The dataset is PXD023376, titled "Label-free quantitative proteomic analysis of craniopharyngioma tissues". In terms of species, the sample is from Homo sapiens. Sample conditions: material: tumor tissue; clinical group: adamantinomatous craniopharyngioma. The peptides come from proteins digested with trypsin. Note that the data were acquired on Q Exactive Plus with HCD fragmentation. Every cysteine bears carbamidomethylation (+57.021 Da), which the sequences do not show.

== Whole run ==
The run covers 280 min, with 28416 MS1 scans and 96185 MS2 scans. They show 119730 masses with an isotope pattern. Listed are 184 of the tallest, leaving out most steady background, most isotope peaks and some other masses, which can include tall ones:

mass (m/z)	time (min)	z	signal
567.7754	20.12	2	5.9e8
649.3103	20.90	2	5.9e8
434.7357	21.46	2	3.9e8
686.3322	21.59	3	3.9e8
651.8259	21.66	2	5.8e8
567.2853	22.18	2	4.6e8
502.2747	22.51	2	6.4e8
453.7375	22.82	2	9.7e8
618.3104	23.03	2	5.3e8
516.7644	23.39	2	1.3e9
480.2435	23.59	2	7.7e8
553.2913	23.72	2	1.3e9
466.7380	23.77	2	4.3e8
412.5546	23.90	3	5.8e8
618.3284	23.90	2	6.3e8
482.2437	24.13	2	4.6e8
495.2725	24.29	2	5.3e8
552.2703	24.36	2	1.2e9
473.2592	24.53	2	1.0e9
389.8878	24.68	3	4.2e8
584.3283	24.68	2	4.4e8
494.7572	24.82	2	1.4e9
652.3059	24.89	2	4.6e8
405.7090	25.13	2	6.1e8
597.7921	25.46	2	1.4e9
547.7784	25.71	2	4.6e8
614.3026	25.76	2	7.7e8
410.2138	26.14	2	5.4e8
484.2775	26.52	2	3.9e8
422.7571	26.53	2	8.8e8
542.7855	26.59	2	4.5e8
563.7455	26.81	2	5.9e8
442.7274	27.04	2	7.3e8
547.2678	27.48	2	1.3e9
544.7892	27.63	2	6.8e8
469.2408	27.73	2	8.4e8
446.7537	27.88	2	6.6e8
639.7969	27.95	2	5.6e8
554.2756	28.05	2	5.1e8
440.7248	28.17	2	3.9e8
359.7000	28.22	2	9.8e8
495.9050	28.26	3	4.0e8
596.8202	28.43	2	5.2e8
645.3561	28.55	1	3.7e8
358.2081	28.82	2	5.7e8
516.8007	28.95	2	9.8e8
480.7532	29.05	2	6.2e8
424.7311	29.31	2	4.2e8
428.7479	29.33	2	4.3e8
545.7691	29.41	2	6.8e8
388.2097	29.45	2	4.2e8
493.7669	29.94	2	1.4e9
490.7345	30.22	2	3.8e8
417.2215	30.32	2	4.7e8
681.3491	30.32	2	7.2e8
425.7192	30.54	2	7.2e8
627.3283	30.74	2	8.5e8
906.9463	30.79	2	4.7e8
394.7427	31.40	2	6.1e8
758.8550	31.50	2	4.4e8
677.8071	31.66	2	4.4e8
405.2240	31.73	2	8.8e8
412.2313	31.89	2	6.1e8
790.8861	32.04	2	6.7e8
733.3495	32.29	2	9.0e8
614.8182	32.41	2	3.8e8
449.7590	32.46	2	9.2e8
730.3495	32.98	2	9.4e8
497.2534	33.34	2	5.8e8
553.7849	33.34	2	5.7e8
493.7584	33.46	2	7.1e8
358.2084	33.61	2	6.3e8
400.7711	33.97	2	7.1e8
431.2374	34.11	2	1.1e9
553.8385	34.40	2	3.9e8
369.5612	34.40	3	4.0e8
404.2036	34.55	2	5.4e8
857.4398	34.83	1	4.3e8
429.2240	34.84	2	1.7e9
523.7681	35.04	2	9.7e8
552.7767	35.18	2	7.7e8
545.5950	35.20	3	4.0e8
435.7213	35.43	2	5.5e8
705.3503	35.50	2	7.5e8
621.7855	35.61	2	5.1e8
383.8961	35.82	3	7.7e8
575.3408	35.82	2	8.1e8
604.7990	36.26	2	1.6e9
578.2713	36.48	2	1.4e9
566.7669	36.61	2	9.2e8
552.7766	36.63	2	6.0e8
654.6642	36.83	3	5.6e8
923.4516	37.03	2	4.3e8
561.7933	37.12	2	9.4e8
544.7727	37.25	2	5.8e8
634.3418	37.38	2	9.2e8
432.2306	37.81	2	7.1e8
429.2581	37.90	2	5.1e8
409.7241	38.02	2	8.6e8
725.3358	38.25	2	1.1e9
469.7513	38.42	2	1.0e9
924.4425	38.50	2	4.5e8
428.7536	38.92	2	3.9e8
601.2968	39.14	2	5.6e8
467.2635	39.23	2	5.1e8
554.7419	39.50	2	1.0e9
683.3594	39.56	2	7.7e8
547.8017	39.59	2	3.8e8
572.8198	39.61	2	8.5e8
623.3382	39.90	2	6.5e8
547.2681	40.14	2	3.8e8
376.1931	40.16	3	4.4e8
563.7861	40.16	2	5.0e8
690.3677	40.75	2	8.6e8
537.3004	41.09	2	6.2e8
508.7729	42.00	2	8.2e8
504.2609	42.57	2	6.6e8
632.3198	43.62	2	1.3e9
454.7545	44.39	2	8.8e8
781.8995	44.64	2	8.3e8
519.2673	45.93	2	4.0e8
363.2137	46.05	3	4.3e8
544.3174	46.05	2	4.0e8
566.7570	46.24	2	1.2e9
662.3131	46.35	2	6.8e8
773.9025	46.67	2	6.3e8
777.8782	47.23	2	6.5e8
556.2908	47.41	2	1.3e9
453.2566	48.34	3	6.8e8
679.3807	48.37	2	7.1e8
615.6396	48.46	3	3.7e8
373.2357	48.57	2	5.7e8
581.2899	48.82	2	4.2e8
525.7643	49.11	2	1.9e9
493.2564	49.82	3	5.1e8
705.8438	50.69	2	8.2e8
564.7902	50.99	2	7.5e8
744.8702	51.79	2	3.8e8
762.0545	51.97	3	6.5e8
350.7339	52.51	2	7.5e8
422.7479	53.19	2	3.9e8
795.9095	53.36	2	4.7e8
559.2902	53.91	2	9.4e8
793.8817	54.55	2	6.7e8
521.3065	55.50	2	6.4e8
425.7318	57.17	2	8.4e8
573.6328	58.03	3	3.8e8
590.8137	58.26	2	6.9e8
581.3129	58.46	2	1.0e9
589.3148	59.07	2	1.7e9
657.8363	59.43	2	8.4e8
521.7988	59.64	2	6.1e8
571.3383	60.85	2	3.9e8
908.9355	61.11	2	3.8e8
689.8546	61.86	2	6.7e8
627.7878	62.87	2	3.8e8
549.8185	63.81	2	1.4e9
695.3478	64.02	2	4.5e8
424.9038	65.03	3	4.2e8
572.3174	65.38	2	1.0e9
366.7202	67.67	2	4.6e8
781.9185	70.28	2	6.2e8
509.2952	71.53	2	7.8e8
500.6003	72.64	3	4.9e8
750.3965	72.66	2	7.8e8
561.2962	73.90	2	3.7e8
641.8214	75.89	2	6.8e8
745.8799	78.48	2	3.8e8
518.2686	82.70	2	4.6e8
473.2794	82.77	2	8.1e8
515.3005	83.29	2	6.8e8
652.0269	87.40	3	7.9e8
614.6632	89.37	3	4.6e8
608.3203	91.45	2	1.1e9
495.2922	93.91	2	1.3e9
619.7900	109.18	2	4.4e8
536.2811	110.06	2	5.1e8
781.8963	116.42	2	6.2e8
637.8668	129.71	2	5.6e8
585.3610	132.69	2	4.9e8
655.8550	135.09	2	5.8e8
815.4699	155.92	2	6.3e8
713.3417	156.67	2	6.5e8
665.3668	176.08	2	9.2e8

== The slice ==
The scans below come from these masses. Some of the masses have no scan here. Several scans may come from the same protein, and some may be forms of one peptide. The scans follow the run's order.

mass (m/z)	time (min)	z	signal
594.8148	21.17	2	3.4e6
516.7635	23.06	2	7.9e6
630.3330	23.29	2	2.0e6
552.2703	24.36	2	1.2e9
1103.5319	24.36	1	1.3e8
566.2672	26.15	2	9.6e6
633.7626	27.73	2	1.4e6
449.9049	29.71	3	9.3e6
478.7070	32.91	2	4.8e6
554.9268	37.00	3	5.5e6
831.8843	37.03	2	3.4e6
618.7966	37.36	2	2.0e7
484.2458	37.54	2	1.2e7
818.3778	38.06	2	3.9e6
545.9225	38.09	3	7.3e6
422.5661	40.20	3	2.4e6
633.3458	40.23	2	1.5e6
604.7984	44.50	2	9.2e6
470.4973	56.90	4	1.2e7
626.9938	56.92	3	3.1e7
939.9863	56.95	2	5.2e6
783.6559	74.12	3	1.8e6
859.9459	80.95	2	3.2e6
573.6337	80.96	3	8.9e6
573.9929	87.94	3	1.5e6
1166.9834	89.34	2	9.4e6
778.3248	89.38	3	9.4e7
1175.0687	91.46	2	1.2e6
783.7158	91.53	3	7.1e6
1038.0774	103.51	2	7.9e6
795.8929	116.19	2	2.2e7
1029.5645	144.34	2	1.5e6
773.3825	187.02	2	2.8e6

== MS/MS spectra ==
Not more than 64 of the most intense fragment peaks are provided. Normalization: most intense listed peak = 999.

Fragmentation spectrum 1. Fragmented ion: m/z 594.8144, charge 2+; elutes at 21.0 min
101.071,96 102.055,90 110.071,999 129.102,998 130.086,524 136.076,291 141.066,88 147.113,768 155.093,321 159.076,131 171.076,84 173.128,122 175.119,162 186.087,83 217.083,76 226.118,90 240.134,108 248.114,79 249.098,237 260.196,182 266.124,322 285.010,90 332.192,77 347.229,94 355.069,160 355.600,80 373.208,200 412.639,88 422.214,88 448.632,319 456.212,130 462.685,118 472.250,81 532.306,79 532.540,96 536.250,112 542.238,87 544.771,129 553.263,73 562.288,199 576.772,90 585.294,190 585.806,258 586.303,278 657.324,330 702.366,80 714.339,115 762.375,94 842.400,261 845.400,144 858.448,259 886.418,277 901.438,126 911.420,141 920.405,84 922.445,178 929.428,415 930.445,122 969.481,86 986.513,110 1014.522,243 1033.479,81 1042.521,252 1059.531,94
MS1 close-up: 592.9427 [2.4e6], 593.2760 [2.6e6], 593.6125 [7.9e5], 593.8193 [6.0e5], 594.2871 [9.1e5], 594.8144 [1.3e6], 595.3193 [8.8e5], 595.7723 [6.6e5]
Fragment assignments: imm Q = 101.071 | imm E = 102.055 | y1-H2O = 129.102 | y1-NH3 = 130.086 | y1 = 147.113 | y2 = 260.196 | y3 = 347.229 | b8-H2O^2+ = 456.212 | y5 = 532.306 | p-H2O^2+ = 585.806 | p-NH3^2+ = 586.303 | b5 = 657.324 | b6 = 714.339 | b7 = 842.400 | y8-H2O = 901.438 | b8-H2O = 911.420 | b8 = 929.428 | y9-H2O = 1014.522 | b9 = 1042.521
Peptide: RLEEEGQSLK, probability 0.99
Source protein: Glial fibrillary acidic protein (GFAP, P14136)

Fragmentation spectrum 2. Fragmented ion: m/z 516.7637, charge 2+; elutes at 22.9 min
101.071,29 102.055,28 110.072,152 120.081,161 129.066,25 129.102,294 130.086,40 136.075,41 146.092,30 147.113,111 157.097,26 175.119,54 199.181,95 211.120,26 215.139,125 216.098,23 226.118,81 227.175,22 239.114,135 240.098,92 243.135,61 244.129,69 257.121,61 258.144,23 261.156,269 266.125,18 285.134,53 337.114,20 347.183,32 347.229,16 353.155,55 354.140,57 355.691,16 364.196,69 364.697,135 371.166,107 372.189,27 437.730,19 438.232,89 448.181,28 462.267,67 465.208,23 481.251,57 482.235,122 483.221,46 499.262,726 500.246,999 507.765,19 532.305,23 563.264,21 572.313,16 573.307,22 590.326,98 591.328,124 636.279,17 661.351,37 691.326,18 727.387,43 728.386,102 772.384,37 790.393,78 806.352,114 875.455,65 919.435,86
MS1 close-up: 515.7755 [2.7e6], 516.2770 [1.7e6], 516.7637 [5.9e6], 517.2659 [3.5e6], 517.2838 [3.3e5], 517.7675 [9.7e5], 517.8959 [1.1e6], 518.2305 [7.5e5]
Compared with scan 1, this peptide measures about 156.10 Da lighter. Shared peaks include that scan's y1, y3 and y5.
Fragment assignments: imm Q = 101.071 | imm E = 102.055 | y1-H2O = 129.102 | y1-NH3 = 130.086 | y1 = 147.113 | a2 = 215.139 | b2 = 243.135 | y5-NH3^2+ = 258.144 | y3 = 347.229 | y5 = 532.305 | y6 = 661.351 | y7-H2O = 772.384 | y7 = 790.393 | y8 = 919.435
Peptide: LEEEGQSLK, probability 0.90
Source protein: Glial fibrillary acidic protein (GFAP, P14136)

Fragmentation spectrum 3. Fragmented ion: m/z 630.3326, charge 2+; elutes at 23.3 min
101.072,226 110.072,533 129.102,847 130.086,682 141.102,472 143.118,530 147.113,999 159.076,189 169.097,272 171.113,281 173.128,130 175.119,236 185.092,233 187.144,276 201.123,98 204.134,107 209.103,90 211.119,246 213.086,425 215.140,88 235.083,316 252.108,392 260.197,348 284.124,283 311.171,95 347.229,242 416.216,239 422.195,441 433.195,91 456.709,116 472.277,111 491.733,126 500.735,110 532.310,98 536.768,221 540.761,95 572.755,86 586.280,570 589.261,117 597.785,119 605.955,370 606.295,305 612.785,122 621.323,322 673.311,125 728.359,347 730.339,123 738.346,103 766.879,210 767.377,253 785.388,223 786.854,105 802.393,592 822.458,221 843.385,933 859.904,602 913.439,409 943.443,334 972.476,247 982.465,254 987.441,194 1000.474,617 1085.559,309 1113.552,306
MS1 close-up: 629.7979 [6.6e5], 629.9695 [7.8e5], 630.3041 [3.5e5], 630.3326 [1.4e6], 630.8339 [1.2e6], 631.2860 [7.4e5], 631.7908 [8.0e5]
Relative to scan 1, this peptide measures about 71.04 Da heavier. Recurring here: scan 1's y1, y2, y3 and y5. Moved by the same mass: that scan's b5 to 728.359 (b6 here), b7 to 913.439 (b8 here), b8 to 1000.474 (b9 here), b9 to 1113.552 (b10 here).
Fragment assignments: imm Q = 101.072 | y1-H2O = 129.102 | y1-NH3 = 130.086 | y1 = 147.113 | b2-NH3 = 211.119 | y2 = 260.197 | y3 = 347.229 | b9-H2O^2+ = 491.733 | b9^2+ = 500.735 | y5 = 532.310 | p-H2O^2+ = 621.323 | b6 = 728.359 | b7-H2O = 767.377 | b8 = 913.439 | a9 = 972.476 | b9-H2O = 982.465 | b9 = 1000.474 | a10 = 1085.559 | b10 = 1113.552
Peptide: ARLEEEGQSLK, probability 0.99
Source protein: Glial fibrillary acidic protein (GFAP, P14136)

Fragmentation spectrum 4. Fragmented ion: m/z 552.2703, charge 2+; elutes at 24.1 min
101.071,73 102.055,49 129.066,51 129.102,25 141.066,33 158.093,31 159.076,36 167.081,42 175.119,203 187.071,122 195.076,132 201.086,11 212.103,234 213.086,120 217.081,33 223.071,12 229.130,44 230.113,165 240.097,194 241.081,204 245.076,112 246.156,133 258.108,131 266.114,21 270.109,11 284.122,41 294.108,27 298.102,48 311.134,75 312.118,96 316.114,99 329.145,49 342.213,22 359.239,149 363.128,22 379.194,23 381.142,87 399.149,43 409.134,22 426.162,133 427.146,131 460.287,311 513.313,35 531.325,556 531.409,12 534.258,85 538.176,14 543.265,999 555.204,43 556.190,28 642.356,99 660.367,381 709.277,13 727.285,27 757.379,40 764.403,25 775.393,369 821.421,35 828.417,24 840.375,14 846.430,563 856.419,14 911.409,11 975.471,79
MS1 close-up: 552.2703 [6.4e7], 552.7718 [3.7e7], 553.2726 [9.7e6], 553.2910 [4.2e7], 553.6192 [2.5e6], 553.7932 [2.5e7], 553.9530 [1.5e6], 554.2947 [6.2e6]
Fragment assignments: a1 = 101.071 | imm E = 102.055 | y1-NH3 = 158.093 | int AD-CO = 159.076 | y1 = 175.119 | int AD = 187.071 | int EA = 201.086 | int DE-CO = 217.081 | y2-NH3 = 229.130 | a2 = 230.113 | b2-H2O = 240.097 | b2-NH3 = 241.081 | int DE = 245.076 | y2 = 246.156 | b2 = 258.108 | int EAD-H2O = 298.102 | b3-H2O = 311.134 | b3-NH3 = 312.118 | int EAD = 316.114 | b3 = 329.145 | y3-NH3 = 342.213 | y3 = 359.239 | y7-H2O^2+ = 379.194 | b4-H2O = 426.162 | b4-NH3 = 427.146 | y4 = 460.287 | y5-H2O = 513.313 | y5 = 531.325 | p-H2O^2+ = 543.265 | b5-H2O = 555.204 | b5-NH3 = 556.190 | y6-H2O = 642.356 | y6 = 660.367 | b7-H2O = 727.285 | y7-H2O = 757.379 | y7 = 775.393 | y8-H2O = 828.417 | b8-H2O = 840.375 | y8 = 846.430 | b9-H2O = 911.409 | y9 = 975.471
Peptide: QEADEATLAR, probability 0.99
Source protein: Glial fibrillary acidic protein (GFAP, P14136)

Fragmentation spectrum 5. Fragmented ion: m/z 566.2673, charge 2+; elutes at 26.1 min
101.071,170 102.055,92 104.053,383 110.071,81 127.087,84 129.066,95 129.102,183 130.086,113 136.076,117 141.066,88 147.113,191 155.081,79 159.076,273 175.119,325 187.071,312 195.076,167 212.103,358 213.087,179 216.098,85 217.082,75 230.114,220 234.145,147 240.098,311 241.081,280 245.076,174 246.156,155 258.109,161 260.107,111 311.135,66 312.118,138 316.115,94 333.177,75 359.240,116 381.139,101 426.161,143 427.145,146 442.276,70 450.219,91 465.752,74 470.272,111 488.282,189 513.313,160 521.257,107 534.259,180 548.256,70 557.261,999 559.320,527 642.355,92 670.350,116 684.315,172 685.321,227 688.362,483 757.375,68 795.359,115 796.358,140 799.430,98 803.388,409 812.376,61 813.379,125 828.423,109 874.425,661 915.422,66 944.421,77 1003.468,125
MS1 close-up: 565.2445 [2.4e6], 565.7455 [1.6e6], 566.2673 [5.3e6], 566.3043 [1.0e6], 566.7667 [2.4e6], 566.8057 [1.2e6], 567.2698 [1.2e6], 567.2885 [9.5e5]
Relative to scan 4, the neutral mass is about 27.99 Da heavier. Recurring here: that scan's b2, y1, y2 and y3. Shifted by that mass: that scan's y4 to 488.282, y5 to 559.320, y6 to 688.362, y7 to 803.388, y8 to 874.425.
Fragment assignments: a1 = 101.071 | imm E = 102.055 | int AD-CO = 159.076 | y1 = 175.119 | int AD = 187.071 | int DE-CO = 217.082 | a2 = 230.114 | b2-H2O = 240.098 | b2-NH3 = 241.081 | int DE = 245.076 | y2 = 246.156 | b2 = 258.109 | b3-H2O = 311.135 | b3-NH3 = 312.118 | int EAD = 316.115 | y3 = 359.240 | b4-H2O = 426.161 | b4-NH3 = 427.145 | y4-H2O = 470.272 | y4 = 488.282 | p-H2O^2+ = 557.261 | y5 = 559.320 | y6-H2O = 670.350 | y6 = 688.362 | y7 = 803.388 | y8 = 874.425 | y9 = 1003.468
Peptide: QEADEAT[+27.9949]LAR, probability 0.90
Source protein: Glial fibrillary acidic protein (GFAP, P14136)

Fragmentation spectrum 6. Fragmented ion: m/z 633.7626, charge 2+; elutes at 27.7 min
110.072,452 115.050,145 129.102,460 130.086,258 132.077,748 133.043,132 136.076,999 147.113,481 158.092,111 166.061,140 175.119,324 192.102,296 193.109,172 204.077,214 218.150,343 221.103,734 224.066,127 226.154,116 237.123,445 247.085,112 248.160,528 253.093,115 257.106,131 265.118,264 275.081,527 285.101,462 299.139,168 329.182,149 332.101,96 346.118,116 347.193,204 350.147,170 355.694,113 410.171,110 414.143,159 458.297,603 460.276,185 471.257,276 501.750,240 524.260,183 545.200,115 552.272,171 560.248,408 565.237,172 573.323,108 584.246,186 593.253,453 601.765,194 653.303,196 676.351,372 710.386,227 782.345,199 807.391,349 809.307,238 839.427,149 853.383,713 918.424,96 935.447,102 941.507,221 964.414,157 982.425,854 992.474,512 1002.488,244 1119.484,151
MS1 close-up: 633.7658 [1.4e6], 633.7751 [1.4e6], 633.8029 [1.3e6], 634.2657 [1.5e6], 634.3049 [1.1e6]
Fragment assignments: imm H = 110.072 | imm Y = 136.076 | y1-NH3 = 158.092 | y1 = 175.119 | b2-CH4SO = 221.103 | a2 = 257.106 | b2 = 285.101 | b3-CH4SO = 350.147 | b3 = 414.143 | y3 = 524.260 | y8^2+ = 560.248 | p-CH4SO^2+ = 601.765 | y4 = 653.303 | y5 = 782.345 | y6 = 853.383 | y7-H2O = 964.414 | y7 = 982.425 | y8 = 1119.484
Peptide: M[+15.9949]HEAEEWYR, probability 0.99
Source protein: Glial fibrillary acidic protein (GFAP, P14136)

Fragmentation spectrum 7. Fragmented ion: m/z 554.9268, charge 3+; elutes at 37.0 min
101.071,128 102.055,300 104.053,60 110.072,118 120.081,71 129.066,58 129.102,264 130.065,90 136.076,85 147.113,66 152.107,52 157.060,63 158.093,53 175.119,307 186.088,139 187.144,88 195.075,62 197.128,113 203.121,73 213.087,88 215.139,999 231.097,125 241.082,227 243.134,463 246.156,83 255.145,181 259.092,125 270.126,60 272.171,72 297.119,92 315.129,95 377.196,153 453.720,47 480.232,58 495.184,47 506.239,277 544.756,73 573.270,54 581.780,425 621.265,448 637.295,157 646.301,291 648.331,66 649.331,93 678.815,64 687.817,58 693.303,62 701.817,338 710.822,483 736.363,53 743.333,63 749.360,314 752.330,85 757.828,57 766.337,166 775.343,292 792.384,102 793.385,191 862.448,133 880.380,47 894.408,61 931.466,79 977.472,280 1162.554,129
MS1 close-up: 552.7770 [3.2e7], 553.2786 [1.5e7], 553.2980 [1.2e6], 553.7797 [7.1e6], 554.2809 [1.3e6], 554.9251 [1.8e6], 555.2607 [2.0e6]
Relative to scan 2, the neutral mass is about 630.25 Da heavier. Shared peaks include scan 2's b2. Moved by the same mass: that scan's y3 to 977.472 (y8 here), y5 to 1162.554 (y10 here).
Fragment assignments: imm Q = 101.071 | imm E = 102.055 | imm M = 104.053 | y1-NH3 = 158.093 | y1 = 175.119 | int GQ = 186.088 | a2 = 215.139 | int EE-CO = 231.097 | int EE-H2O = 241.082 | b2 = 243.134 | y2 = 246.156 | int EE = 259.092 | int EGQ-H2O = 297.119 | int EGQ = 315.129 | y3 = 377.196 | y8-H2O^2+ = 480.232 | y4 = 506.239 | y9-NH3^2+ = 544.756 | y10-NH3^2+ = 573.270 | y10^2+ = 581.780 | y5 = 621.265 | y11-H2O^2+ = 637.295 | y11^2+ = 646.301 | y12-H2O^2+ = 701.817 | y12^2+ = 710.822 | y6 = 749.360 | y13-H2O^2+ = 766.337 | y13^2+ = 775.343 | y7 = 862.448 | y8 = 977.472 | y10 = 1162.554
Peptide: LEEEGQS[+27.9949]LKDEMAR, probability 0.90
Source protein: Glial fibrillary acidic protein (GFAP, P14136)

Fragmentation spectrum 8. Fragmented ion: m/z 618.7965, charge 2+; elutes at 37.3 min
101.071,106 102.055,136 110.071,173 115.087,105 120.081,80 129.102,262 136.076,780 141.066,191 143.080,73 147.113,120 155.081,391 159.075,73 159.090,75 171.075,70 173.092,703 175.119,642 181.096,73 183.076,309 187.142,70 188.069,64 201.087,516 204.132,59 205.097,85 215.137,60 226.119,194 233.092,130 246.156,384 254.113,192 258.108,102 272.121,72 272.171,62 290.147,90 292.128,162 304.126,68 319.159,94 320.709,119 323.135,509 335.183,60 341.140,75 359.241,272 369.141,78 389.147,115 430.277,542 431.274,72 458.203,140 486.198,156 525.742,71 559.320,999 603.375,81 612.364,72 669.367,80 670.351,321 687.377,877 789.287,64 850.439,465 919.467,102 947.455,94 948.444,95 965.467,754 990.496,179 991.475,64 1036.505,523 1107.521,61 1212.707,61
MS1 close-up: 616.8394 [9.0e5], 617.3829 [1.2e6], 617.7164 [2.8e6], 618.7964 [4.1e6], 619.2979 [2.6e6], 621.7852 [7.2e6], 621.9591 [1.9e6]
Fragment assignments: imm Q = 101.071 | a1 = 102.055 | int AA-CO = 115.087 | imm Y = 136.076 | int AA = 143.080 | a2 = 173.092 | y1 = 175.119 | b2-H2O = 183.076 | b2 = 201.087 | y2 = 246.156 | b3-H2O = 254.113 | int QE = 258.108 | b3 = 272.121 | int YQ = 292.128 | y6-H2O^2+ = 335.183 | y3 = 359.241 | b4-H2O = 369.141 | y4 = 430.277 | y5 = 559.320 | y6-H2O = 669.367 | y6-NH3 = 670.351 | y6 = 687.377 | y7 = 850.439 | y8-H2O = 947.455 | y8-NH3 = 948.444 | y8 = 965.467 | y9 = 1036.505
Peptide: EAAS[+27.9949]YQEALAR, probability 0.90
Source protein: Glial fibrillary acidic protein (GFAP, P14136)

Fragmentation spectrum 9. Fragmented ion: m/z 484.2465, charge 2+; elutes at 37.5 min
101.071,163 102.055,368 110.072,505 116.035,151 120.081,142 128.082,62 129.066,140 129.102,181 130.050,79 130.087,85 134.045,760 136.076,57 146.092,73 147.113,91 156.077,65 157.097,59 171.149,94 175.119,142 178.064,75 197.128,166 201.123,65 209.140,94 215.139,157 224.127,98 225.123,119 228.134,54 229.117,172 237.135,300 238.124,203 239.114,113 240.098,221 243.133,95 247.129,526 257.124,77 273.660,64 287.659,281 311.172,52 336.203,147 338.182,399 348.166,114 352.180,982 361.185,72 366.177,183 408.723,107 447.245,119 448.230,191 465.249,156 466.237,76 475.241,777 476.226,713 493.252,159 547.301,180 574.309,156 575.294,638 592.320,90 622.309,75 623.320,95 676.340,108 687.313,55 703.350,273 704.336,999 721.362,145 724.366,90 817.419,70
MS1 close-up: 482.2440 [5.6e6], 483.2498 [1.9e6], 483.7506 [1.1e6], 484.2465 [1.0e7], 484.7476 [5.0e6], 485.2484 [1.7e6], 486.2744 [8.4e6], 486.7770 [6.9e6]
Fragment assignments: a1 = 101.071 | imm E = 102.055 | imm H = 110.072 | y1-H2O = 116.035 | y1 = 134.045 | int VH-CO = 209.140 | int EL-CO = 215.139 | int EL-H2O = 225.123 | int QV = 228.134 | y2-H2O = 229.117 | int VH = 237.135 | b4-H2O^2+ = 238.124 | b2-H2O = 239.114 | b2-NH3 = 240.098 | int EL = 243.133 | y2 = 247.129 | b2 = 257.124 | b5-H2O^2+ = 287.659 | int VHV = 336.203 | b3-H2O = 338.182 | int HVE-H2O = 348.166 | b6-H2O^2+ = 352.180 | b6^2+ = 361.185 | int HVE = 366.177 | b7-H2O^2+ = 408.723 | int VHVE = 465.249 | y4 = 475.241 | b4-NH3 = 476.226 | b4 = 493.252 | b5-H2O = 574.309 | b5-NH3 = 575.294 | b5 = 592.320 | b6-H2O = 703.350 | b6-NH3 = 704.336 | b6 = 721.362 | b7-NH3 = 817.419
Peptide: QQVHVELD, probability 0.98
Source protein: Glial fibrillary acidic protein (GFAP, P14136)

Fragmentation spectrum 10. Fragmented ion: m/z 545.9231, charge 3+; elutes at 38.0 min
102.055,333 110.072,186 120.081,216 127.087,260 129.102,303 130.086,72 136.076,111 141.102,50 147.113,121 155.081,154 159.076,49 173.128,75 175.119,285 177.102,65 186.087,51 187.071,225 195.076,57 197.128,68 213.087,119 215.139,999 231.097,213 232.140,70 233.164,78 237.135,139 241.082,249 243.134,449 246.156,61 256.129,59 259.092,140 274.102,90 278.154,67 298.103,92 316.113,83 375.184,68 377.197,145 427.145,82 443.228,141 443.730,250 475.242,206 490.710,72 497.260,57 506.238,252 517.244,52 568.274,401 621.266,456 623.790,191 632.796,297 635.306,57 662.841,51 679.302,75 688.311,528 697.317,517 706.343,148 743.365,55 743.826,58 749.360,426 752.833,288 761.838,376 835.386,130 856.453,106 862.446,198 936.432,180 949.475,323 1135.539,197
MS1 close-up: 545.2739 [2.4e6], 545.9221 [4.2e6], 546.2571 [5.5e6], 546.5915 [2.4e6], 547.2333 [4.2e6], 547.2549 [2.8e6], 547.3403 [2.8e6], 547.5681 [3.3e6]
Against scan 7, this peptide measures about 27.01 Da lighter. Recurring here: scan 7's b2, y1, y2, y3, y4, y5, y6 and y7. Moved by the same mass, divided by the ion's charge: that scan's y10 to 1135.539, y10^2+ to 568.274, y11^2+ to 632.796, y12^2+ to 697.317, y13^2+ to 761.838.
Fragment assignments: imm E = 102.055 | int EG-CO = 159.076 | y1 = 175.119 | int EG = 187.071 | a2 = 215.139 | int EE-CO = 231.097 | int EE-H2O = 241.082 | b2 = 243.134 | y2 = 246.156 | int EE = 259.092 | int GQ[+0.9840]S = 274.102 | int EEG-H2O = 298.103 | int EEG = 316.113 | y6^2+ = 375.184 | y3 = 377.197 | y8^2+ = 475.242 | y4 = 506.238 | y10^2+ = 568.274 | y5 = 621.266 | y11-H2O^2+ = 623.790 | y11^2+ = 632.796 | y12-H2O^2+ = 688.311 | y12^2+ = 697.317 | y6 = 749.360 | y13-H2O^2+ = 752.833 | y13^2+ = 761.838 | y7 = 862.446 | y8 = 949.475 | y10 = 1135.539
Peptide: LEEEGQ[+0.9840]SLKDEMAR, probability 0.98
Source protein: Glial fibrillary acidic protein (GFAP, P14136)

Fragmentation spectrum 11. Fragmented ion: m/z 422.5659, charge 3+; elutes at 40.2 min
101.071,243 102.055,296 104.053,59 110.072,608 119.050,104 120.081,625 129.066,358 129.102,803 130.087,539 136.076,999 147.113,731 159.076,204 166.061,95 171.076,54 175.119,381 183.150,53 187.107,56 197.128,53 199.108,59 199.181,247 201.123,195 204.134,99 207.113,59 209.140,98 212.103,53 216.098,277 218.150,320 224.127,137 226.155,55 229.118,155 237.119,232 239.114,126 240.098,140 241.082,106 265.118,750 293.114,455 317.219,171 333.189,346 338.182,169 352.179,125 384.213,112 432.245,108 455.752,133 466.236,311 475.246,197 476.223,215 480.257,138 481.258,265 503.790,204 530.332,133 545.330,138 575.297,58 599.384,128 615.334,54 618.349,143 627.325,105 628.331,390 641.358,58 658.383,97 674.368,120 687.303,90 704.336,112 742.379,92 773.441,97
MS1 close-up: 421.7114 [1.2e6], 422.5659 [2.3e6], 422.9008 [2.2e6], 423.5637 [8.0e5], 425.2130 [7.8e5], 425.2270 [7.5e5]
Against scan 9, the neutral mass is about 298.20 Da heavier. Shifted by that mass: scan 9's y1 to 432.245 (y4 here), y2 to 545.330 (y5 here), y4 to 773.441 (y7 here).
Fragment assignments: a1 = 101.071 | imm E = 102.055 | imm H = 110.072 | y1-H2O = 129.102 | y1-NH3 = 130.087 | y1 = 147.113 | y2-NH3 = 201.123 | y2 = 218.150 | b2-H2O = 239.114 | b2-NH3 = 240.098 | y3 = 317.219 | b3-H2O = 338.182 | b6-H2O^2+ = 352.179 | y4 = 432.245 | y8^2+ = 455.752 | b8-H2O^2+ = 466.236 | b8^2+ = 475.246 | b4-NH3 = 476.223 | y5 = 545.330 | b5-NH3 = 575.297 | y6 = 674.368 | b6-NH3 = 704.336 | y7 = 773.441
Peptide: QQVHVELDVAK, probability 0.99
Source protein: Glial fibrillary acidic protein (GFAP, P14136)

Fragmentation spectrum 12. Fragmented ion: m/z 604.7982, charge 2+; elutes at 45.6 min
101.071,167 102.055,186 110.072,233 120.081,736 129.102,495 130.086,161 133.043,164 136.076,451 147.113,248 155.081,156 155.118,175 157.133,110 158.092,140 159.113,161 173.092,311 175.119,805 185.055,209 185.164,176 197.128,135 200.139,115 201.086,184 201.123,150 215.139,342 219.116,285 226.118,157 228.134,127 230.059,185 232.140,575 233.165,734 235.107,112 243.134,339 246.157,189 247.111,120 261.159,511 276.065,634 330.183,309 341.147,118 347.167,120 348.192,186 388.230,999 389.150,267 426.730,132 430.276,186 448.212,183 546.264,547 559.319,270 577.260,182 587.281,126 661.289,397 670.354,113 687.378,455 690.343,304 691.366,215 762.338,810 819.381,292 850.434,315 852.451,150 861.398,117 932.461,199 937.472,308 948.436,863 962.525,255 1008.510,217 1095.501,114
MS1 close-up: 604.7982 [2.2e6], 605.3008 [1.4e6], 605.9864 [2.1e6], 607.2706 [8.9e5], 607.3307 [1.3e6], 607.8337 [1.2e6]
Against scan 8, the neutral mass is about 28.00 Da lighter. Shared peaks include that scan's b2, y1, y2, y4, y5, y6 and y7. Shifted by that mass: scan 8's y8 to 937.472, y9 to 1008.510.
Fragment assignments: imm Q = 101.071 | a1 = 102.055 | imm Y = 136.076 | y1-NH3 = 158.092 | a2 = 173.092 | y1 = 175.119 | b2 = 201.086 | y2 = 246.157 | b4-H2O = 341.147 | y4 = 430.276 | y5 = 559.319 | y6-NH3 = 670.354 | y6 = 687.378 | y7 = 850.434 | y8 = 937.472 | y9 = 1008.510
Peptide: EAASYQEALAR, probability 0.99
Source protein: Glial fibrillary acidic protein (GFAP, P14136)

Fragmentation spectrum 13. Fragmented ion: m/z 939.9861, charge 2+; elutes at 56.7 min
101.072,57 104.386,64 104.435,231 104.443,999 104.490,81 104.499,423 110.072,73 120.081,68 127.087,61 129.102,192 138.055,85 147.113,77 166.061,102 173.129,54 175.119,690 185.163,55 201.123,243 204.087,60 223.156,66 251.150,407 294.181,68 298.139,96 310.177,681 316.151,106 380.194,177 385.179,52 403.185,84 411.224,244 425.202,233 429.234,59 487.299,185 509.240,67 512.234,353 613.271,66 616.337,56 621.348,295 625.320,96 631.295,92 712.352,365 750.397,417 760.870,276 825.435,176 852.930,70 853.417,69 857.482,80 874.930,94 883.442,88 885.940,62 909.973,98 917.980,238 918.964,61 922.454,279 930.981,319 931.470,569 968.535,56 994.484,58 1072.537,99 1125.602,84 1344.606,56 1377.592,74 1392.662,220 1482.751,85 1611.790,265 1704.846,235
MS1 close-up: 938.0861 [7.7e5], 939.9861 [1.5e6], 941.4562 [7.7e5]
Fragment assignments: imm Q = 101.072 | imm H = 110.072 | y1 = 175.119 | a2 = 223.156 | b2 = 251.150 | b3 = 380.194 | y4 = 487.299 | b4 = 509.240 | y5 = 616.337 | y10^2+ = 621.348 | y12^2+ = 750.397 | b12^2+ = 760.870 | b14^2+ = 852.930 | y7 = 857.482 | y14-NH3^2+ = 874.930 | y14^2+ = 883.442 | p-H2O^2+ = 930.981 | p-NH3^2+ = 931.470 | y9-NH3 = 1125.602 | b11 = 1392.662 | y12-NH3 = 1482.751 | y13-NH3 = 1611.790 | b14 = 1704.846
Peptide: IHEEEVRELQEQLAR, probability 0.99
Source protein: Glial fibrillary acidic protein (GFAP, P14136)

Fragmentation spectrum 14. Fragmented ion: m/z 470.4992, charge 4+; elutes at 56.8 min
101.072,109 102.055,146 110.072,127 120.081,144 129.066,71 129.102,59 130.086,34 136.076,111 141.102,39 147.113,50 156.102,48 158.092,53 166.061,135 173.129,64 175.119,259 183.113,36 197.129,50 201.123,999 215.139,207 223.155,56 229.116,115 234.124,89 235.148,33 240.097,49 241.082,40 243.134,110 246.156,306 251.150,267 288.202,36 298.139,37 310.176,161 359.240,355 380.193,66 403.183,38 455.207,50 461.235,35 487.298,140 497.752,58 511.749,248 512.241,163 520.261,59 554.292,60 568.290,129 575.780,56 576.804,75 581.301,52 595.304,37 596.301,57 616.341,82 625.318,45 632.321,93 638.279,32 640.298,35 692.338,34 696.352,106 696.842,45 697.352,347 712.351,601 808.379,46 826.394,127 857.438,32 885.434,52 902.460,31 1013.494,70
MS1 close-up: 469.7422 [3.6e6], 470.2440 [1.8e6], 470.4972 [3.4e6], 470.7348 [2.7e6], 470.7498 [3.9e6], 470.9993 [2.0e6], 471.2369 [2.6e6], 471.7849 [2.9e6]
Same neutral mass as scan 13, in a different charge state and at about the same time. Recurring here: that scan's b2, b3, y1, y4 and y5.
Fragment assignments: imm Q = 101.072 | imm E = 102.055 | imm H = 110.072 | y1-NH3 = 158.092 | y1 = 175.119 | a2 = 223.155 | y2 = 246.156 | b2 = 251.150 | y3 = 359.240 | b3 = 380.193 | y4 = 487.298 | b8^2+ = 511.749 | b9^2+ = 568.290 | y5 = 616.341 | b10^2+ = 632.321 | b5 = 638.279 | b11^2+ = 696.842
Peptide: IHEEEVRELQEQLAR, probability 0.99
Source protein: Glial fibrillary acidic protein (GFAP, P14136)

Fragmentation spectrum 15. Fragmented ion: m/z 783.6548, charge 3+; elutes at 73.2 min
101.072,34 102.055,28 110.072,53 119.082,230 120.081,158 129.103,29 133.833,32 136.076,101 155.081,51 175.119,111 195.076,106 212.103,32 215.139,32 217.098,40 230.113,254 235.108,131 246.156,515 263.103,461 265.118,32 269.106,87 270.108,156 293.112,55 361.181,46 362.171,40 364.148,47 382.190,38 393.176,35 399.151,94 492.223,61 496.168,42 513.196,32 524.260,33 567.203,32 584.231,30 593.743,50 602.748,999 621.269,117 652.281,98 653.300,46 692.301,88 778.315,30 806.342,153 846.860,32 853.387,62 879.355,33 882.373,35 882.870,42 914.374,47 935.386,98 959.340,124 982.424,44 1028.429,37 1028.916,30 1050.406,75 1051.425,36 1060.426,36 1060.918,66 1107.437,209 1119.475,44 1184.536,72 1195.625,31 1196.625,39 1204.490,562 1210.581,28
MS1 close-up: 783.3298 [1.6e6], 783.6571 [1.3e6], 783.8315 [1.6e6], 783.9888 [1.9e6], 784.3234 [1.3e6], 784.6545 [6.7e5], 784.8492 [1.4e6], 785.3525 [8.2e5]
Against scan 6, this peptide measures about 1082.43 Da heavier. Shared peaks include scan 6's y1, y3, y4, y6, y7 and y8.
Fragment assignments: imm Q = 101.072 | imm E = 102.055 | imm H = 110.072 | imm Y = 136.076 | y1 = 175.119 | b2-H2O = 212.103 | b2 = 230.113 | b3 = 393.176 | y3 = 524.260 | y4 = 653.300 | y6 = 853.387 | b8 = 882.373 | y15^2+ = 914.374 | y7 = 982.424 | y17-CH4SO^2+ = 1028.429 | y17-H2O^2+ = 1051.425 | y17^2+ = 1060.426 | y8 = 1119.475
Peptide: TQYEAMASSNM[+15.9949]HEAEEWYR, probability 0.55; or TQYEAM[+15.9949]ASSNMHEAEEWYR, probability 0.45
The site of the modification is ambiguous.
Source protein: Glial fibrillary acidic protein (GFAP, P14136)
Probably mixed in: FDVPGDENAEMDAR/2 at m/z 783.33, with y2 = 246.156 | b2 = 263.103 | y3 = 361.181 | b3 = 362.171 | y4 = 492.223 | y5 = 621.269 | y6 = 692.301 | y7 = 806.342 | y8 = 935.386 | y10 = 1107.437 | y11 = 1204.490

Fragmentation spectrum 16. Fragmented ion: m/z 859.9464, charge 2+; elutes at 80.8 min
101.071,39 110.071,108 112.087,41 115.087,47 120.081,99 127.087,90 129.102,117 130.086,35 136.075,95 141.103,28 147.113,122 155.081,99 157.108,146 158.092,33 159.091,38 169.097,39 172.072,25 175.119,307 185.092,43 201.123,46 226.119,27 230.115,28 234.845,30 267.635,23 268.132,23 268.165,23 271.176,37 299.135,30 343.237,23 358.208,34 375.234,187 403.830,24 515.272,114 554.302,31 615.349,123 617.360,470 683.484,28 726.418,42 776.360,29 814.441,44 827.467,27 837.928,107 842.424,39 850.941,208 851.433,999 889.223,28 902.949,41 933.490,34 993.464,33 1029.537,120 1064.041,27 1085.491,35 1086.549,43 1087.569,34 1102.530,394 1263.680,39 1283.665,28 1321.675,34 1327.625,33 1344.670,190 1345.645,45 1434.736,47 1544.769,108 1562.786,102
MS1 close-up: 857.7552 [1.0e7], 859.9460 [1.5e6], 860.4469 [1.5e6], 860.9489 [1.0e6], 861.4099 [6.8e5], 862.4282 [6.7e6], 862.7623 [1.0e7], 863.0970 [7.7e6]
Fragment assignments: imm Q = 101.071 | imm R-NH3 = 112.087 | y1-H2O = 157.108 | y1-NH3 = 158.092 | y1 = 175.119 | int SL = 201.123 | y2-NH3 = 271.176 | y3-NH3 = 358.208 | y3 = 375.234 | y5 = 617.360 | b6 = 726.418 | b7 = 827.467 | p-H2O^2+ = 850.941 | p-NH3^2+ = 851.433 | y8 = 993.464 | b9 = 1102.530 | b11-NH3 = 1327.625 | b13 = 1544.769 | y13 = 1562.786
Peptide: RQLQSLTCDLESLR, probability 0.99
Source protein: Glial fibrillary acidic protein (GFAP, P14136)

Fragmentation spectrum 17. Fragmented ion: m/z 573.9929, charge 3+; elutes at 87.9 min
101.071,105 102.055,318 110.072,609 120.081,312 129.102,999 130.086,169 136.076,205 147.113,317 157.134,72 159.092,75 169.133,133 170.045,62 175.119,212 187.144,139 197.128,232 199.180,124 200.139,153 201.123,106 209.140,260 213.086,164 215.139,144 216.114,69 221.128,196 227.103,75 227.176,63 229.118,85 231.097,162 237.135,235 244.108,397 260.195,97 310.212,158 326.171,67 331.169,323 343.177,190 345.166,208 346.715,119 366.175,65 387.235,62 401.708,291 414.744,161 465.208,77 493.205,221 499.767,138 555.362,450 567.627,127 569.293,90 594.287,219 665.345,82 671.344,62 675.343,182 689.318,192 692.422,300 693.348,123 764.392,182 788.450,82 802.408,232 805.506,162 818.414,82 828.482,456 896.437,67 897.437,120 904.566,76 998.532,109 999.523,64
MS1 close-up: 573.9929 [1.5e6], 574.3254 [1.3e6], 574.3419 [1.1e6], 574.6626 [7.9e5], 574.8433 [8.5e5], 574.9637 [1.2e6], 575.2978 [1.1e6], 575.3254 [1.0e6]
Fragment assignments: imm E = 102.055 | imm H = 110.072 | y1-H2O = 129.102 | y1-NH3 = 130.086 | y1 = 147.113 | a2 = 209.140 | b2 = 237.135 | y2 = 260.195 | int PDL = 326.171 | b3 = 366.175 | y8^2+ = 414.744 | int PDLTAA = 569.293 | b5 = 594.287 | b6-H2O = 675.343 | b6 = 693.348 | b7 = 764.392 | y8 = 828.482
Peptide: HVELDVAKPDLTAALK, probability 0.99
Source protein: Glial fibrillary acidic protein (GFAP, P14136)

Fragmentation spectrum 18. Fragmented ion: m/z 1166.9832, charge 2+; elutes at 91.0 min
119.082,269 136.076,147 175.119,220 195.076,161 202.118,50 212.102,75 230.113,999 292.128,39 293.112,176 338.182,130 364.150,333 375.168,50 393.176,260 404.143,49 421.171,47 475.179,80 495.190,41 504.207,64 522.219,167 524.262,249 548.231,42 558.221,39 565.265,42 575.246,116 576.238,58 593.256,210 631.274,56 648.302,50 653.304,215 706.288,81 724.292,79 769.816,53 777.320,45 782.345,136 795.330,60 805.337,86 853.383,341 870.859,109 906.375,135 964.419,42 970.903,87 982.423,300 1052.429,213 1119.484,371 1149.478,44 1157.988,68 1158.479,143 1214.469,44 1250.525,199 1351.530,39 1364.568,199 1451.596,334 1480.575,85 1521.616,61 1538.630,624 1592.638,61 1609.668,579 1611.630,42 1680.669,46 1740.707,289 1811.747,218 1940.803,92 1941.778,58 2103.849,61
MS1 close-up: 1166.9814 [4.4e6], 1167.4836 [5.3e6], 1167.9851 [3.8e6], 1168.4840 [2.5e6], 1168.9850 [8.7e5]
Compared with scan 6, the neutral mass is about 1066.44 Da heavier. Recurring here: that scan's y1, y3, y4, y5, y6, y7 and y8. Moved by the same mass: that scan's b2 to 1351.530 (b12 here), b3 to 1480.575 (b13 here).
Fragment assignments: imm Y = 136.076 | y1 = 175.119 | a2 = 202.118 | b2-H2O = 212.102 | b2 = 230.113 | int QY = 292.128 | int YE = 293.112 | y2 = 338.182 | int YEA = 364.150 | b3-H2O = 375.168 | b3 = 393.176 | int QYE = 421.171 | int YEAM = 495.190 | b4-H2O = 504.207 | b4 = 522.219 | y3 = 524.262 | a5 = 565.265 | b5-H2O = 575.246 | b5 = 593.256 | y4 = 653.304 | b6-H2O = 706.288 | b6 = 724.292 | y12^2+ = 769.816 | b7-H2O = 777.320 | y5 = 782.345 | b7 = 795.330 | y13^2+ = 805.337 | y6 = 853.383 | y14^2+ = 870.859 | y15^2+ = 906.375 | y7-H2O = 964.419 | y16^2+ = 970.903 | y7 = 982.423 | y17^2+ = 1052.429 | y8 = 1119.484 | b11 = 1214.469 | y9 = 1250.525 | b12 = 1351.530 | y10 = 1364.568 | y11 = 1451.596 | b13 = 1480.575 | y12-NH3 = 1521.616 | y12 = 1538.630 | y13-NH3 = 1592.638 | y13 = 1609.668 | b15 = 1680.669 | y14 = 1740.707 | y15 = 1811.747 | y16 = 1940.803 | y17 = 2103.849
Peptide: TQYEAMASSNMHEAEEWYR, probability 0.99
Source protein: Glial fibrillary acidic protein (GFAP, P14136)

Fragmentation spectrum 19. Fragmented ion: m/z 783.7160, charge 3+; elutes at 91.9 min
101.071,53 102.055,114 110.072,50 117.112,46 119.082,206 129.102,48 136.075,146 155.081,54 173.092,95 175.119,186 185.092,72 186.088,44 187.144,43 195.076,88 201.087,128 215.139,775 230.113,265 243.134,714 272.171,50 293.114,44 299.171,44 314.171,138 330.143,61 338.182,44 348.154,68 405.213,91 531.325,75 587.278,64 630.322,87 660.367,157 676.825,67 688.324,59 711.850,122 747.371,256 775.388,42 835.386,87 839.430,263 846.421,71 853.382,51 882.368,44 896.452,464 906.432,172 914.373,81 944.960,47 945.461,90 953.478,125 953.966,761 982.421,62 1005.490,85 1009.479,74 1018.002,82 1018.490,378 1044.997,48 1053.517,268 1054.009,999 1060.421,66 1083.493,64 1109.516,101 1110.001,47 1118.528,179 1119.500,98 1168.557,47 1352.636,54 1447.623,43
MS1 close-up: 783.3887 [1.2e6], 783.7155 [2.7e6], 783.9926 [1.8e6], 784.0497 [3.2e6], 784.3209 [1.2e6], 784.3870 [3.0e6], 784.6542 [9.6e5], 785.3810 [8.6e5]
Relative to scan 4, the neutral mass is about 1245.60 Da heavier. Recurring here: that scan's y1, y5, y6 and y7.
Fragment assignments: imm Q = 101.071 | imm E = 102.055 | imm Y = 136.075 | int AT-H2O = 155.081 | int AT = 173.092 | y1 = 175.119 | int EA = 201.087 | a2 = 215.139 | b2 = 243.134 | int NLA = 299.171 | b3 = 314.171 | y5 = 531.325 | y11^2+ = 630.322 | y6 = 660.367 | y12^2+ = 711.850 | y13^2+ = 747.371 | y7 = 775.388 | y15^2+ = 839.430 | y16^2+ = 896.452 | y17-H2O^2+ = 944.960 | y17-NH3^2+ = 945.461 | y17^2+ = 953.966 | y18-H2O^2+ = 1009.479 | y18^2+ = 1018.490 | y19-H2O^2+ = 1044.997 | y19^2+ = 1054.009 | y20-H2O^2+ = 1109.516 | y20^2+ = 1118.528
Peptide: LEAEN[+0.9840]NLAAYRQEADEATLAR, probability 0.95
Source protein: Glial fibrillary acidic protein (GFAP, P14136)

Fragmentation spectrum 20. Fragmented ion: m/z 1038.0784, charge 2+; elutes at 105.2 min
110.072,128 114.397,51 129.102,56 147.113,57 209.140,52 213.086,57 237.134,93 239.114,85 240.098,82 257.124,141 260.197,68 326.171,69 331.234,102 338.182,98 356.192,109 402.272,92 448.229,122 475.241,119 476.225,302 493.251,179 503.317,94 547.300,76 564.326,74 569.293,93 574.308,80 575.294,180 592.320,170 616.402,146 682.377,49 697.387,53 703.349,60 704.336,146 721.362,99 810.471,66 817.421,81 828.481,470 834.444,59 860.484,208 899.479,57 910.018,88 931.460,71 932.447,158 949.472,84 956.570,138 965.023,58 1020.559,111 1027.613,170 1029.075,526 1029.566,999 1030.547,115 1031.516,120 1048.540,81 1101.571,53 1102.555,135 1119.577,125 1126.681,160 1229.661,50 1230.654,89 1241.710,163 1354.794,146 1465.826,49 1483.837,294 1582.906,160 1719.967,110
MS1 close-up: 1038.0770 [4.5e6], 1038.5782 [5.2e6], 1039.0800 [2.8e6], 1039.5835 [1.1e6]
Compared with scan 17, the neutral mass is about 355.19 Da heavier. Shared peaks include that scan's y1, y2 and y8. Moved by the same mass: that scan's b2 to 592.320 (b5 here), b3 to 721.362 (b6 here), b5 to 949.472 (b8 here), b6 to 1048.540 (b9 here), b7 to 1119.577 (b10 here).
Fragment assignments: imm H = 110.072 | y1-H2O = 129.102 | y1 = 147.113 | int VH-CO = 209.140 | int PD = 213.086 | int VH = 237.134 | b2-H2O = 239.114 | b2-NH3 = 240.098 | b2 = 257.124 | y2 = 260.197 | int PDL = 326.171 | y3 = 331.234 | b3-H2O = 338.182 | b3 = 356.192 | y4 = 402.272 | b4-H2O = 475.241 | b4-NH3 = 476.225 | b4 = 493.251 | y5 = 503.317 | a5 = 564.326 | int PDLTAA = 569.293 | b5-H2O = 574.308 | b5-NH3 = 575.294 | b5 = 592.320 | y6 = 616.402 | b6-H2O = 703.349 | b6-NH3 = 704.336 | b6 = 721.362 | y8-H2O = 810.471 | b7-NH3 = 817.421 | y8 = 828.481 | b7 = 834.444 | y16^2+ = 860.484 | b17-H2O^2+ = 899.479 | y17^2+ = 910.018 | b8-H2O = 931.460 | b8-NH3 = 932.447 | b8 = 949.472 | y9 = 956.570 | b18^2+ = 965.023 | y10 = 1027.613 | p-H2O^2+ = 1029.075 | p-NH3^2+ = 1029.566 | b9-NH3 = 1031.516 | b9 = 1048.540 | b10-H2O = 1101.571 | b10-NH3 = 1102.555 | b10 = 1119.577 | y11 = 1126.681 | b11-H2O = 1229.661 | b11-NH3 = 1230.654 | y12 = 1241.710 | y13 = 1354.794 | y14-H2O = 1465.826 | y14 = 1483.837 | y15 = 1582.906 | y16 = 1719.967
Peptide: QQVHVELDVAKPDLTAALK, probability 0.99
Source protein: Glial fibrillary acidic protein (GFAP, P14136)

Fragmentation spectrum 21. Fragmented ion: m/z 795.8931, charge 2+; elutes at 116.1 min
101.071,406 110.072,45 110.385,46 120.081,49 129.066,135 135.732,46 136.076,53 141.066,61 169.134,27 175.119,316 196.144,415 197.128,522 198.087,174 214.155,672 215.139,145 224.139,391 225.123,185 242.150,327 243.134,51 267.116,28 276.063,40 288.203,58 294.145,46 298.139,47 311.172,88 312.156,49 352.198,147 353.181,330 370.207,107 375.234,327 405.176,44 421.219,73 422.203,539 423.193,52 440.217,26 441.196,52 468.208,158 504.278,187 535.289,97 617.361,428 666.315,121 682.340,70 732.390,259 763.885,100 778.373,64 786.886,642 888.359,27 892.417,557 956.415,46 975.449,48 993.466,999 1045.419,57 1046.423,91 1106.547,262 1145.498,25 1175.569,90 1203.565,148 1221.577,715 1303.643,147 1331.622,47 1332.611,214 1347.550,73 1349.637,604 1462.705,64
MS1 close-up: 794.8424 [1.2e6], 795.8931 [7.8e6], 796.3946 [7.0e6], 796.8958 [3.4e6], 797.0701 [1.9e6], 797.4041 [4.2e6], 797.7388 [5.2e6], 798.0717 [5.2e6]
Compared with scan 16, the neutral mass is about 128.11 Da lighter. Shared peaks include that scan's y1, y3, y5 and y8.
Fragment assignments: a1 = 101.071 | y1 = 175.119 | int LT-H2O = 197.128 | a2 = 214.155 | int LT = 215.139 | b2-H2O = 224.139 | b2-NH3 = 225.123 | b2 = 242.150 | int LE = 243.134 | int CD = 276.063 | y2 = 288.203 | b3-H2O = 352.198 | b3-NH3 = 353.181 | b3 = 370.207 | y3 = 375.234 | b4-NH3 = 468.208 | y4 = 504.278 | y5 = 617.361 | y11-H2O^2+ = 666.315 | b6-NH3 = 682.340 | y6 = 732.390 | p-H2O^2+ = 786.886 | y7 = 892.417 | b8-H2O = 956.415 | y8-H2O = 975.449 | y8 = 993.466 | y9 = 1106.547 | y10-H2O = 1203.565 | y10 = 1221.577 | y11-H2O = 1331.622 | y11-NH3 = 1332.611 | y11 = 1349.637
Peptide: QLQS[+27.9949]LTCDLESLR, probability 0.90
Source protein: Glial fibrillary acidic protein (GFAP, P14136)

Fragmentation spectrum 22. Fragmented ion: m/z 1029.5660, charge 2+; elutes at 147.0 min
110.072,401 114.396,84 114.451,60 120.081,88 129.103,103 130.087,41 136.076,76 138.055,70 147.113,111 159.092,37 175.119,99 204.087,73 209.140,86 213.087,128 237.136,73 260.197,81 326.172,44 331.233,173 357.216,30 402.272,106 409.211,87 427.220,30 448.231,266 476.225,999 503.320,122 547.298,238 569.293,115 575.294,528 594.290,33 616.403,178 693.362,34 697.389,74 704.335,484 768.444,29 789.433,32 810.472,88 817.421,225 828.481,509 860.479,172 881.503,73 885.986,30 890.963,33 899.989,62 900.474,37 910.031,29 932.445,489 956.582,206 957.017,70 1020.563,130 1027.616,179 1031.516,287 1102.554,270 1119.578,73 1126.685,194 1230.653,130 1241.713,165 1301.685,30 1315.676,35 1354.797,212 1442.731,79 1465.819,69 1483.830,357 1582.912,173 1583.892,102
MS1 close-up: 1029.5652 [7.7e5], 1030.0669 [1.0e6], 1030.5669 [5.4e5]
Compared with scan 20, the neutral mass is about 17.02 Da lighter. Recurring here: scan 20's y9, y10, y11, y12, y13, y14, y15 and y16^2+. Moved by the same mass: scan 20's b4 to 476.225, b5 to 575.294, b6 to 704.335, b7 to 817.421, b8 to 932.445.
Fragment assignments: imm H = 110.072 | y1-H2O = 129.103 | y1-NH3 = 130.087 | y1 = 147.113 | int VH-CO = 209.140 | int PD = 213.087 | int VH = 237.136 | y2 = 260.197 | int PDL = 326.172 | y3 = 331.233 | int LTAA = 357.216 | y4 = 402.272 | int PDLT = 427.220 | a4 = 448.231 | b4 = 476.225 | y5 = 503.320 | a5 = 547.298 | int PDLTAA = 569.293 | b5 = 575.294 | y6 = 616.403 | b6 = 704.335 | y8-H2O = 810.472 | b7 = 817.421 | y8 = 828.481 | y16^2+ = 860.479 | b17-H2O^2+ = 890.963 | b8 = 932.445 | y9 = 956.582 | p-H2O^2+ = 1020.563 | y10 = 1027.616 | b9 = 1031.516 | b10 = 1102.554 | y11 = 1126.685 | b11 = 1230.653 | y12 = 1241.713 | y13 = 1354.797 | b13 = 1442.731 | y14-H2O = 1465.819 | y14 = 1483.830 | y15 = 1582.912
Peptide: [-17.0265]-QQVHVELDVAKPDLTAALK, probability 0.99
Source protein: Glial fibrillary acidic protein (GFAP, P14136)

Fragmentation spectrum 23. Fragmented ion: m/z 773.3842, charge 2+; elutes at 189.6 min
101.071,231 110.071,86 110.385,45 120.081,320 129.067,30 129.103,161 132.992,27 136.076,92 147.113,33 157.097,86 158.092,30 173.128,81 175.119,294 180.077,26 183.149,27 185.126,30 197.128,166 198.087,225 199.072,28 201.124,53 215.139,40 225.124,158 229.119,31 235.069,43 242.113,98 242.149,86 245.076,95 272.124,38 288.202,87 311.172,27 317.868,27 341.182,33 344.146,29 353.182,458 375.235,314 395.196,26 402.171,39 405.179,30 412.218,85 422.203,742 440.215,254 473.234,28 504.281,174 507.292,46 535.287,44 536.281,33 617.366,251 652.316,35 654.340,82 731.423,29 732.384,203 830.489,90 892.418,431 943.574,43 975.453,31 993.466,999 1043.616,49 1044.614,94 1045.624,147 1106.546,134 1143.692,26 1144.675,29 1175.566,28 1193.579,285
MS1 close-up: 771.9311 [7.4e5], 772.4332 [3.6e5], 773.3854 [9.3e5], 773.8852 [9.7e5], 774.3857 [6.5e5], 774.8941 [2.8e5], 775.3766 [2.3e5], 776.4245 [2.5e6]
Compared with scan 21, the neutral mass is about 45.02 Da lighter. The peaks in common include that scan's y2, y3, y4, y5, y6, y7, y8 and y9.
Fragment assignments: imm Q = 101.071 | y1-NH3 = 158.092 | int SL-CO = 173.128 | y1 = 175.119 | a2 = 197.128 | int SL = 201.124 | int LT = 215.139 | b2 = 225.124 | int DL = 229.119 | int LQ = 242.149 | y2 = 288.202 | b3 = 353.182 | y3 = 375.235 | a4 = 412.218 | b4-H2O = 422.203 | b4 = 440.215 | y4 = 504.281 | b5-H2O = 535.287 | y5 = 617.366 | y11-H2O^2+ = 652.316 | b6 = 654.340 | y6 = 732.384 | y7 = 892.418 | y8-H2O = 975.453 | y8 = 993.466 | y9 = 1106.546 | y10-H2O = 1175.566 | y10 = 1193.579
Peptide: [-17.0265]-QLQSLTCDLESLR, probability 0.99
Source protein: Glial fibrillary acidic protein (GFAP, P14136)

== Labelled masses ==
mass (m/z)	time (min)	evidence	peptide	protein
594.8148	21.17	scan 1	RLEEEGQSLK	GFAP
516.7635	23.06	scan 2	LEEEGQSLK	GFAP
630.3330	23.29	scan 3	ARLEEEGQSLK	GFAP
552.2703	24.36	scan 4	QEADEATLAR	GFAP
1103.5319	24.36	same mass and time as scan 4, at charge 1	QEADEATLAR	GFAP
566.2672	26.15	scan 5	QEADEAT[+27.9949]LAR	GFAP
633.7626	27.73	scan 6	M[+15.9949]HEAEEWYR	GFAP
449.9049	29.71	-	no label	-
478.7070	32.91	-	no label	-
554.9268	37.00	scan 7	LEEEGQS[+27.9949]LKDEMAR	GFAP
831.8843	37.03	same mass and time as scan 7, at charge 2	LEEEGQS[+27.9949]LKDEMAR	GFAP
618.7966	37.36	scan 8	EAAS[+27.9949]YQEALAR	GFAP
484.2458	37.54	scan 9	QQVHVELD	GFAP
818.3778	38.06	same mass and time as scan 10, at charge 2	LEEEGQ[+0.9840]SLKDEMAR	GFAP
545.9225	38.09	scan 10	LEEEGQ[+0.9840]SLKDEMAR	GFAP
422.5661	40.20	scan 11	QQVHVELDVAK	GFAP
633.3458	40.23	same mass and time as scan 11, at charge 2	QQVHVELDVAK	GFAP
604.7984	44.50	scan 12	EAASYQEALAR	GFAP
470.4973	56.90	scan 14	IHEEEVRELQEQLAR	GFAP
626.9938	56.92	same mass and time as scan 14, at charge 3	IHEEEVRELQEQLAR	GFAP
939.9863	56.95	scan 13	IHEEEVRELQEQLAR	GFAP
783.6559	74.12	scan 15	TQYEAMASSNM[+15.9949]HEAEEWYR (site uncertain)	GFAP
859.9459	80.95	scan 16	RQLQSLTCDLESLR	GFAP
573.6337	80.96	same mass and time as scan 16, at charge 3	RQLQSLTCDLESLR	GFAP
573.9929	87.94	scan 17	HVELDVAKPDLTAALK	GFAP
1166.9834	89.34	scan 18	TQYEAMASSNMHEAEEWYR	GFAP
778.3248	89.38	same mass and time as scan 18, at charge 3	TQYEAMASSNMHEAEEWYR	GFAP
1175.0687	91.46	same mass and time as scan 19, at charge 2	LEAEN[+0.9840]NLAAYRQEADEATLAR	GFAP
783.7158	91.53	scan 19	LEAEN[+0.9840]NLAAYRQEADEATLAR	GFAP
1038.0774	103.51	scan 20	QQVHVELDVAKPDLTAALK	GFAP
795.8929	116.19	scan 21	QLQS[+27.9949]LTCDLESLR	GFAP
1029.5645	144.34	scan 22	[-17.0265]-QQVHVELDVAKPDLTAALK	GFAP
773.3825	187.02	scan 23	[-17.0265]-QLQSLTCDLESLR	GFAP

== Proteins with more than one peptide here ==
- Scans 1, 2, 3, 4, 5, 6, 7, 8, 9, 10, 11, 12, 13, 14, 15, 16, 17, 18, 19, 20, 21, 22 and 23: 16 peptides of Glial fibrillary acidic protein (GFAP, P14136). These scans cover residues 163-183, 203-236, 240-258, 287-300 and 320-344 of its 432 residues.